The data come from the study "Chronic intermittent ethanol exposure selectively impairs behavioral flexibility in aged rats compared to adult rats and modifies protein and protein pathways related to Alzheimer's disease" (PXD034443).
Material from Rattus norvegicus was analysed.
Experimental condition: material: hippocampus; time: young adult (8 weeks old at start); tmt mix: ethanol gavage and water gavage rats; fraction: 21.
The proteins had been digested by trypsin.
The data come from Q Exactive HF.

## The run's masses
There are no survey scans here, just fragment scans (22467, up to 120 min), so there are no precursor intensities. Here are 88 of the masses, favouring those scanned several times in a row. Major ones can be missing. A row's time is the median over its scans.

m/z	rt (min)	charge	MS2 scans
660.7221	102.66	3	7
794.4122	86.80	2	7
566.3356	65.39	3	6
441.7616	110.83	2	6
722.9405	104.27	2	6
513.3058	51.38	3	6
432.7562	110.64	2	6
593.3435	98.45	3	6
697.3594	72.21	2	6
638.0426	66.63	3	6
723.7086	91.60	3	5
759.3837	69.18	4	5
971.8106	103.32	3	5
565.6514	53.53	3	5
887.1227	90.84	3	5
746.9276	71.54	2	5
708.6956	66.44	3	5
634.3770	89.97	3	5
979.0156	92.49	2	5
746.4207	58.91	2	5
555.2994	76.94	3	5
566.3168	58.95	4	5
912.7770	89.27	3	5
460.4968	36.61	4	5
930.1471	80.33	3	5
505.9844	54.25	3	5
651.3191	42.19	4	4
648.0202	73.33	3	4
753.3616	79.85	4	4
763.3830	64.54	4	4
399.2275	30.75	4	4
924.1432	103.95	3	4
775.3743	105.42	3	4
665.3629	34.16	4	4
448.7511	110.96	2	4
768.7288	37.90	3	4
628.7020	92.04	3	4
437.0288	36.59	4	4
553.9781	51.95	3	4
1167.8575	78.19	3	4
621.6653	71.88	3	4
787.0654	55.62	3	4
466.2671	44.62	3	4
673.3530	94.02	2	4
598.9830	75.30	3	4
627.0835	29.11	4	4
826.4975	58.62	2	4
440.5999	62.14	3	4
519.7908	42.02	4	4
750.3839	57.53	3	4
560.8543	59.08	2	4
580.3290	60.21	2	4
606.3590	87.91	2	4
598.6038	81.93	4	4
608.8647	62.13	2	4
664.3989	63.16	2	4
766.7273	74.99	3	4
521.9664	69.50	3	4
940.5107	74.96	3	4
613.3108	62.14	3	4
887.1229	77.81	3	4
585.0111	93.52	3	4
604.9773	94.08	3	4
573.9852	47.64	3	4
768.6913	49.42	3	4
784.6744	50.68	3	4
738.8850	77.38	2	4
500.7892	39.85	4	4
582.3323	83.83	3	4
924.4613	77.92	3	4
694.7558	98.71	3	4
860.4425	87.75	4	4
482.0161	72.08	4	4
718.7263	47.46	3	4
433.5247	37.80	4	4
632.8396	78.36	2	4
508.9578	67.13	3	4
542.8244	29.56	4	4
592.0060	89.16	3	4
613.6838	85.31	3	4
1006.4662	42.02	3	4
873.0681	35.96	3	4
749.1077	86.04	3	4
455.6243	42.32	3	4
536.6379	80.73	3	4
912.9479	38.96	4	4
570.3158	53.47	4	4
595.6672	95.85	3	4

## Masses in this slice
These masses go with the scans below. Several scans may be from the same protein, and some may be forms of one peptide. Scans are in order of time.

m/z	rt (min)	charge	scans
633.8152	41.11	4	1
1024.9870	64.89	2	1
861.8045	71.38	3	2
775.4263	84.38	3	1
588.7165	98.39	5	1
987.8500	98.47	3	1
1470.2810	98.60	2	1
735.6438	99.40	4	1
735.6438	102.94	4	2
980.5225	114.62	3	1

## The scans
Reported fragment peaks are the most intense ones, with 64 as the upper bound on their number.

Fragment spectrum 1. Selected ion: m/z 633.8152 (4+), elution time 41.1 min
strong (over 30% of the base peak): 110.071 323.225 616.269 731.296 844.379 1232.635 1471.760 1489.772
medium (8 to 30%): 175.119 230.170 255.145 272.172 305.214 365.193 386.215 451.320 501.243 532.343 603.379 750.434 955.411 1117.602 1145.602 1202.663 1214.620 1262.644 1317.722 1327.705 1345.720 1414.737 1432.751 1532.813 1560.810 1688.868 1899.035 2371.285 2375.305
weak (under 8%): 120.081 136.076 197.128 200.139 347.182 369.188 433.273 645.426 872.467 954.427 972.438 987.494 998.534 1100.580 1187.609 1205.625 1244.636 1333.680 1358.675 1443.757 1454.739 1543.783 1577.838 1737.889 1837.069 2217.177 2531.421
Interpreted peaks: 175.12 is y1, 272.17 is y2, 386.22 is y3, 501.24 is y4, 616.27 is y5, 731.30 is y6, 844.38 is y7, 972.44 is y8, 532.34 is b2, 998.53 is b6, 1145.60 is b7, 1232.64 is b8, 1345.72 is b9, 1432.75 is b10, 1489.77 is b11, 1560.81 is b12, 1688.87 is b13, 255.15 is y2-NH3, 369.19 is y3-NH3, 954.43 is y8-H2O, 955.41 is y8-NH3, 1214.62 is b8-H2O, 1327.71 is b9-H2O, 1414.74 is b10-H2O, 1471.76 is b11-H2O, 1543.78 is b12-NH3, 1117.60 is a7, 1317.72 is a9, 1532.81 is a12, 110.07 is immonium H, 120.08 is immonium F, 305.21 is whole tag
Shortlist:
1) (tmtpro)-NLHQSNFSLSGAQIDDN(deam)NPR 0.99

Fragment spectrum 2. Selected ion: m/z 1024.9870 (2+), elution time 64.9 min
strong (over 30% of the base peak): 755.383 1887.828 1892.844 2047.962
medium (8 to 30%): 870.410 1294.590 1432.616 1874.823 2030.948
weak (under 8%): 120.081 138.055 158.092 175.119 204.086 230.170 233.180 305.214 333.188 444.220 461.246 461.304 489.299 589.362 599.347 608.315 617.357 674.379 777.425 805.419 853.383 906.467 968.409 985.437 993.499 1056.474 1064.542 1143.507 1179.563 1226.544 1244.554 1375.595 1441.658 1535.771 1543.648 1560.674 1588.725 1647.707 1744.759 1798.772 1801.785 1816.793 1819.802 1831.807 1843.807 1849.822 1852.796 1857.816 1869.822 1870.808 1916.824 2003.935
Interpreted peaks: 175.12 is y1, 333.19 is y3, 461.25 is y4, 608.32 is y5, 755.38 is y6, 870.41 is y7, 985.44 is y8, 1056.47 is y9, 1143.51 is y10, 1244.55 is y11, 1375.60 is y12, 1432.62 is y13, 1560.67 is y14, 1647.71 is y15, 489.30 is b2, 617.36 is b3, 674.38 is b4, 805.42 is b5, 906.47 is b6, 993.50 is b7, 1064.54 is b8, 1179.56 is b9, 1294.59 is b10, 1441.66 is b11, 1588.73 is b12, 158.09 is y1-NH3, 444.22 is y4-NH3, 853.38 is y7-NH3, 968.41 is y8-NH3, 1226.54 is y11-H2O, 1543.65 is y14-NH3, 599.35 is b3-H2O, 1857.82 is b15-NH3, 461.30 is a2, 589.36 is a3, 777.43 is a5, 120.08 is immonium F, 305.21 is whole tag
Shortlist:
1) (tmtpro)-PSQGMTSADDFFQGTR 0.99

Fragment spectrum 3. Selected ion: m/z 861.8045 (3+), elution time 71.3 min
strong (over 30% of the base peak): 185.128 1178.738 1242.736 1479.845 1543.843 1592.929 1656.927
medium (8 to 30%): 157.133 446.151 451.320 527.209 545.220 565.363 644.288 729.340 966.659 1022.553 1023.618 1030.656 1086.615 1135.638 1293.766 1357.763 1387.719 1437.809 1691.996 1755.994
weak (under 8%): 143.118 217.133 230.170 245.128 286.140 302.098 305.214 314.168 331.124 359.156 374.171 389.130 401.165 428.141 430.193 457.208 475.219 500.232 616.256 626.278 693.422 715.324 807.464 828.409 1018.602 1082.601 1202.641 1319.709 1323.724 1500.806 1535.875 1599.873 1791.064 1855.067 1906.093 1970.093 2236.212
Interpreted peaks: 451.32 is y1, 1030.66 is y3, 1242.74 is y5, 1357.76 is y6, 1543.84 is y7, 1656.93 is y8, 1755.99 is y9, 1855.07 is y10, 1970.09 is y11, 185.13 is b2, 729.34 is b8, 828.41 is b9, 966.66 is y3-CH4SO, 1178.74 is y5-CH4SO, 1293.77 is y6-CH4SO, 1479.85 is y7-CH4SO, 1592.93 is y8-CH4SO, 1692.00 is y9-CH4SO, 1791.06 is y10-CH4SO, 1906.09 is y11-CH4SO, 2236.21 is y15-CH4SO, 1022.55 is b11-H2O, 157.13 is a2, 286.14 is internal ADV, 302.10 is internal DAD, 314.17 is internal DVV, 331.12 is internal GSDA, 359.16 is internal VGSD, 389.13 is internal SDAD, 401.17 is internal DADV, 305.21 is whole tag
Shortlist:
1) IAVGSDADVVIWDPDK(tmtpro)M(ox)K(tmtpro) 0.99

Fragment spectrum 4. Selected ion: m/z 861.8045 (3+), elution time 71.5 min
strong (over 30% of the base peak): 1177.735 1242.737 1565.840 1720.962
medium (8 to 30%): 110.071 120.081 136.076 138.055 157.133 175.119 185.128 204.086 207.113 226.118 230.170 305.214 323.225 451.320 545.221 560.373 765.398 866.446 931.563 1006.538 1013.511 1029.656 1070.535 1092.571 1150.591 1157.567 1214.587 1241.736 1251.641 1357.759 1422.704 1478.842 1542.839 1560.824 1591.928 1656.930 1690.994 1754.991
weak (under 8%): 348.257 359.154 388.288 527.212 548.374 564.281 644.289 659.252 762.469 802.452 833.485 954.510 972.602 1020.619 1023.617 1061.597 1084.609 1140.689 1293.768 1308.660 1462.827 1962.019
Same precursor as scan 3 and at about the same time. The peaks in common include that scan's b2, y1, y5, y6 and y8.
Interpreted peaks: 451.32 is y1, 1242.74 is y5, 1357.76 is y6, 1656.93 is y8, 185.13 is b2, 1293.77 is y6-CH4SO, 157.13 is a2, 305.21 is whole tag
Shortlist:
1) IAVGSDADVVIWDPDK(tmtpro)M(ox)K(tmtpro) 0.85
2) IAVGSDADVVIWDP(ox)DK(tmtpro)MK(tmtpro) 0.05

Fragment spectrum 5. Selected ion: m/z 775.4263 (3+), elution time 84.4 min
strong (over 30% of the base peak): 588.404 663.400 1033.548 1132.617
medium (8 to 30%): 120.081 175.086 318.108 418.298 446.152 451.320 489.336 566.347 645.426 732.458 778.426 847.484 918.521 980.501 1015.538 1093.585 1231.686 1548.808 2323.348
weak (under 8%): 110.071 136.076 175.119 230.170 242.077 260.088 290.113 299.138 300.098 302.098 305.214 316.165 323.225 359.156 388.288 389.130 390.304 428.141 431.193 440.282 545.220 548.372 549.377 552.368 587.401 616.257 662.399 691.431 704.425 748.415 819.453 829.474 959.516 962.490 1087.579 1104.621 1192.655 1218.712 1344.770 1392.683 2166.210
Interpreted peaks: 451.32 is y1, 566.35 is y2, 663.40 is y3, 778.43 is y4, 980.50 is y5, 1093.59 is y6, 1192.66 is y7, 418.30 is b1, 489.34 is b2, 588.40 is b3, 645.43 is b4, 732.46 is b5, 847.48 is b6, 918.52 is b7, 1033.55 is b8, 1132.62 is b9, 1231.69 is b10, 1344.77 is b11, 962.49 is y5-H2O, 829.47 is b6-H2O, 1015.54 is b8-H2O, 390.30 is a1, 1104.62 is a9, 242.08 is internal GSD-H2O, 260.09 is internal GSD, 290.11 is internal W(ox)D-CO, 302.10 is internal DAD, 316.17 is internal IW(ox), 318.11 is internal W(ox)D, 359.16 is internal VGSD, 389.13 is internal SDAD, 431.19 is internal IW(ox)D, 305.21 is whole tag
Shortlist:
1) (tmtpro)-IAVGSDADVVIW(ox)DPDK(tmtpro) 0.90

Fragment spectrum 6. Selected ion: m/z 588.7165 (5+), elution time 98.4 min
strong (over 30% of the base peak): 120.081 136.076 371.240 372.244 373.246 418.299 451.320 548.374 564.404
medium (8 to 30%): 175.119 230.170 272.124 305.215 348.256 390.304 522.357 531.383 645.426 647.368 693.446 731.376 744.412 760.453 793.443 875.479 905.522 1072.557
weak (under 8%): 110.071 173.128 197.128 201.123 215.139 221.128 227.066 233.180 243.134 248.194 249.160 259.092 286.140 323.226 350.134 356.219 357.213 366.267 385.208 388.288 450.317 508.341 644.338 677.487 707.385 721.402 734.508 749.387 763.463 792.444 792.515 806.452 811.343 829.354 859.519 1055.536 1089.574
Interpreted peaks: 451.32 is y1, 564.40 is y2, 677.49 is y3, 734.51 is y4, 418.30 is b1, 531.38 is b2, 645.43 is b3, 760.45 is b4, 875.48 is b5, 1072.56 is b7-H2O, 390.30 is a1, 215.14 is internal LE-CO, 243.13 is internal LE, 286.14 is internal ADV, 350.13 is internal YAD, 120.08 is immonium F, 136.08 is immonium Y, 305.22 is whole tag
Shortlist:
1) (tmtpro)-IINDDQSFYADVYLEDGLIK(tmtpro) 0.90

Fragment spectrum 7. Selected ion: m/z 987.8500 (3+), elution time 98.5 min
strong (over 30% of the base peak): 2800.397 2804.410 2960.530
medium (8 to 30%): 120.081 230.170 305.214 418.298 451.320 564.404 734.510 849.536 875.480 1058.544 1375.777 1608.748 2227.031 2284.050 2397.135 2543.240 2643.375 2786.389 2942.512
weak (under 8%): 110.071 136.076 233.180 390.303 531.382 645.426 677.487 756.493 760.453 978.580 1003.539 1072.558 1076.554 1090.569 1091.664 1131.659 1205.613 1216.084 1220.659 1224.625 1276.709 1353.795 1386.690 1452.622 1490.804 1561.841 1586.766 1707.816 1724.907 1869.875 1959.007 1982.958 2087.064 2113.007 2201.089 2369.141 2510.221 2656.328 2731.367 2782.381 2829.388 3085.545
Against scan 6, the neutral mass is about 21.98 Da heavier. Recurring here: scan 6's b2, b3, b4, b5, y1, y2, y3 and y4.
Interpreted peaks: 451.32 is y1, 564.40 is y2, 677.49 is y3, 734.51 is y4, 849.54 is y5, 978.58 is y6, 1091.66 is y7, 1353.80 is y9, 1490.80 is y10, 1561.84 is y11, 1724.91 is y12, 1959.01 is y14, 2087.06 is y15, 1216.08 is y18++, 418.30 is b1, 531.38 is b2, 645.43 is b3, 760.45 is b4, 875.48 is b5, 1003.54 is b6, 1090.57 is b7, 1608.75 is b11, 1707.82 is b12, 2113.01 is b15, 1072.56 is b7-H2O, 390.30 is a1, 120.08 is immonium F, 136.08 is immonium Y, 305.21 is whole tag
Shortlist:
1) (tmtpro)-IINDDQSFYADVYLEDGLIK(tmtpro), carrying a sodium ion in place of a proton (+21.982 Da) at an undetermined site 0.90

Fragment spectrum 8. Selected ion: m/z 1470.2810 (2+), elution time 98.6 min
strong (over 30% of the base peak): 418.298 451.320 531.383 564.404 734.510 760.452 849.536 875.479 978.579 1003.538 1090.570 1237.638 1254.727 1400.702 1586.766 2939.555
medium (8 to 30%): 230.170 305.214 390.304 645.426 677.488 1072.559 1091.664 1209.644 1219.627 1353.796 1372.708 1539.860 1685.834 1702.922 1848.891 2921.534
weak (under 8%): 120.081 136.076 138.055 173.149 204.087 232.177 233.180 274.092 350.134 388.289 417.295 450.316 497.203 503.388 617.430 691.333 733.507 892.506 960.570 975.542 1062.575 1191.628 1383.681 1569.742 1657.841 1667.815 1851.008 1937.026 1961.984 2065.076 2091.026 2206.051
Same neutral mass as scan 6, in a different charge state and at about the same time. The peaks in common include that scan's b2, b3, b4, b5, y1, y2, y3 and y4.
Interpreted peaks: 451.32 is y1, 564.40 is y2, 677.49 is y3, 734.51 is y4, 849.54 is y5, 978.58 is y6, 1091.66 is y7, 1254.73 is y8, 1353.80 is y9, 1539.86 is y11, 1702.92 is y12, 1937.03 is y14, 2065.08 is y15, 418.30 is b1, 531.38 is b2, 645.43 is b3, 760.45 is b4, 875.48 is b5, 1003.54 is b6, 1090.57 is b7, 1237.64 is b8, 1400.70 is b9, 1586.77 is b11, 1685.83 is b12, 1848.89 is b13, 1961.98 is b14, 2091.03 is b15, 2206.05 is b16, 960.57 is y6-H2O, 1072.56 is b7-H2O, 1219.63 is b8-H2O, 1383.68 is b9-NH3, 1569.74 is b11-NH3, 1667.82 is b12-H2O, 390.30 is a1, 503.39 is a2, 617.43 is a3, 975.54 is a6, 1062.58 is a7, 1209.64 is a8, 1372.71 is a9, 1657.84 is a12, 2939.56 is p, 350.13 is internal YAD, 497.20 is internal FYAD, 120.08 is immonium F, 136.08 is immonium Y, 305.21 is whole tag
Shortlist:
1) (tmtpro)-IINDDQSFYADVYLEDGLIK(tmtpro) 0.99

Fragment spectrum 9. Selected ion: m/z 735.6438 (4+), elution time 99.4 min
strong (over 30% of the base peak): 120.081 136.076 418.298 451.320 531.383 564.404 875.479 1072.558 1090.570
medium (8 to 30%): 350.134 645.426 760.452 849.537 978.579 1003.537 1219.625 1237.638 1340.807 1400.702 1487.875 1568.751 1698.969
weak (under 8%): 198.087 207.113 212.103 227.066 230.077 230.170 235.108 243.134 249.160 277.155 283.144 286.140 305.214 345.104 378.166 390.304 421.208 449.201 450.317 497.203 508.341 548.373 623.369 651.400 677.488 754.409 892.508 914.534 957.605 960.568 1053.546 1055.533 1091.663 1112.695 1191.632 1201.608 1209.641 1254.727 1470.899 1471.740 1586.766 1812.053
The same neutral mass as scan 6, at another charge. The peaks in common include scan 6's b1, b2, b3, b4, b5, y1, y2 and y3.
Interpreted peaks: 451.32 is y1, 564.40 is y2, 677.49 is y3, 849.54 is y5, 978.58 is y6, 1091.66 is y7, 1254.73 is y8, 418.30 is b1, 531.38 is b2, 645.43 is b3, 760.45 is b4, 875.48 is b5, 1003.54 is b6, 1090.57 is b7, 1237.64 is b8, 1400.70 is b9, 1471.74 is b10, 1586.77 is b11, 960.57 is y6-H2O, 1072.56 is b7-H2O, 1219.63 is b8-H2O, 1568.75 is b11-H2O, 390.30 is a1, 1209.64 is a8, 207.11 is internal SF-CO, 230.08 is internal ND, 235.11 is internal SF, 243.13 is internal LE, 249.16 is internal YL-CO, 277.16 is internal YL, 286.14 is internal ADV, 345.10 is internal NDD, 350.13 is internal YAD, 378.17 is internal DVY, 449.20 is internal YADV, 497.20 is internal FYAD, 120.08 is immonium F, 136.08 is immonium Y, 305.21 is whole tag
Shortlist:
1) (tmtpro)-IINDDQSFYADVYLEDGLIK(tmtpro) 0.99

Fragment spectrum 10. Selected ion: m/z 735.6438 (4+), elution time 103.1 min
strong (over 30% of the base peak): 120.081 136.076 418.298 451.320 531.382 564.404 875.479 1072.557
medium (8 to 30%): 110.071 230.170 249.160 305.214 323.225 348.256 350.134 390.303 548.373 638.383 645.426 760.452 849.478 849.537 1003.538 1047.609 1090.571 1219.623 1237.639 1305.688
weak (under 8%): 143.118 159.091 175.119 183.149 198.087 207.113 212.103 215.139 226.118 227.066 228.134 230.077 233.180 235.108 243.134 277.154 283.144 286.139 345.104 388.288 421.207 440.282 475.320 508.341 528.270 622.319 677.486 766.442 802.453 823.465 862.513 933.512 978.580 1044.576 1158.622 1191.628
Same precursor as scan 9, but 4 min later. Shared peaks include scan 9's b6, b7, b8, y1, y2, y3, y5 and y6.
Interpreted peaks: 451.32 is y1, 564.40 is y2, 677.49 is y3, 849.54 is y5, 978.58 is y6, 418.30 is b1, 531.38 is b2, 645.43 is b3, 760.45 is b4, 875.48 is b5, 1003.54 is b6, 1090.57 is b7, 1237.64 is b8, 1072.56 is b7-H2O, 1219.62 is b8-H2O, 390.30 is a1, 207.11 is internal SF-CO, 215.14 is internal LE-CO, 228.13 is internal IN, 230.08 is internal ND, 235.11 is internal SF, 243.13 is internal LE, 249.16 is internal YL-CO, 277.15 is internal YL, 286.14 is internal ADV, 345.10 is internal NDD, 350.13 is internal YAD, 120.08 is immonium F, 136.08 is immonium Y, 305.21 is whole tag
Shortlist:
1) (tmtpro)-IINDDQSFYADVYLEDGLIK(tmtpro) 0.99

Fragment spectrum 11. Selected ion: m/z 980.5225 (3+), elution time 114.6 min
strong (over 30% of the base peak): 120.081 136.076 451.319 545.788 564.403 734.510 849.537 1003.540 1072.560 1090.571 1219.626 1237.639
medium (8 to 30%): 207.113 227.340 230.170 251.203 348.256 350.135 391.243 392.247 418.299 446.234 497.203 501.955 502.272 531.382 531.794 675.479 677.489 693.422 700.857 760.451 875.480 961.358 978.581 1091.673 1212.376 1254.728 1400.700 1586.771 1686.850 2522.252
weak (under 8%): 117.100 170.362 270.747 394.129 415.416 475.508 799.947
The same neutral mass as scan 9, in a different charge state, but 15 min later. The peaks in common include that scan's b11, y1, y2, y3, y5, y6, y7 and y8.
Interpreted peaks: 451.32 is y1, 564.40 is y2, 677.49 is y3, 734.51 is y4, 849.54 is y5, 978.58 is y6, 1091.67 is y7, 1254.73 is y8, 2522.25 is y19, 418.30 is b1, 531.38 is b2, 760.45 is b4, 875.48 is b5, 1003.54 is b6, 1090.57 is b7, 1237.64 is b8, 1400.70 is b9, 1586.77 is b11, 1072.56 is b7-H2O, 1219.63 is b8-H2O, 350.14 is internal YAD, 497.20 is internal FYAD, 120.08 is immonium F, 136.08 is immonium Y
Shortlist:
1) (tmtpro)-IINDDQSFYADVYLEDGLIK(tmtpro) 0.99

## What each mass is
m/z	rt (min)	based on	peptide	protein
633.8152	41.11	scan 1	(tmtpro)-NLHQSNFSLSGAQIDDN(deam)NPR	Crmp1
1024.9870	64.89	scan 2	(tmtpro)-PSQGMTSADDFFQGTR	Crmp1
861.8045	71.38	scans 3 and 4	IAVGSDADVVIWDPDK(tmtpro)M(ox)K(tmtpro)	Crmp1
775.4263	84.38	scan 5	(tmtpro)-IAVGSDADVVIW(ox)DPDK(tmtpro)	Crmp1
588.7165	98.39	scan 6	(tmtpro)-IINDDQSFYADVYLEDGLIK(tmtpro)	Crmp1
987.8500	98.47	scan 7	(tmtpro)-IINDDQSFYADVYLEDGLIK(tmtpro) + a sodium ion in place of a proton (+21.982 Da) (site open)	Crmp1
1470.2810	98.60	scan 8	(tmtpro)-IINDDQSFYADVYLEDGLIK(tmtpro)	Crmp1
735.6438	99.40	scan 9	(tmtpro)-IINDDQSFYADVYLEDGLIK(tmtpro)	Crmp1
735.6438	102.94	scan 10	(tmtpro)-IINDDQSFYADVYLEDGLIK(tmtpro)	Crmp1
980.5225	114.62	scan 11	(tmtpro)-IINDDQSFYADVYLEDGLIK(tmtpro)	Crmp1

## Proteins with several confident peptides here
- Scans 1, 2, 3, 4, 5, 6, 7, 8, 9, 10 and 11: 5 peptides of Dihydropyrimidinase-related protein 1 (Crmp1, Q62950). These scans cover residues 24-43, 79-94, 401-418 and 533-552 of its 572 residues.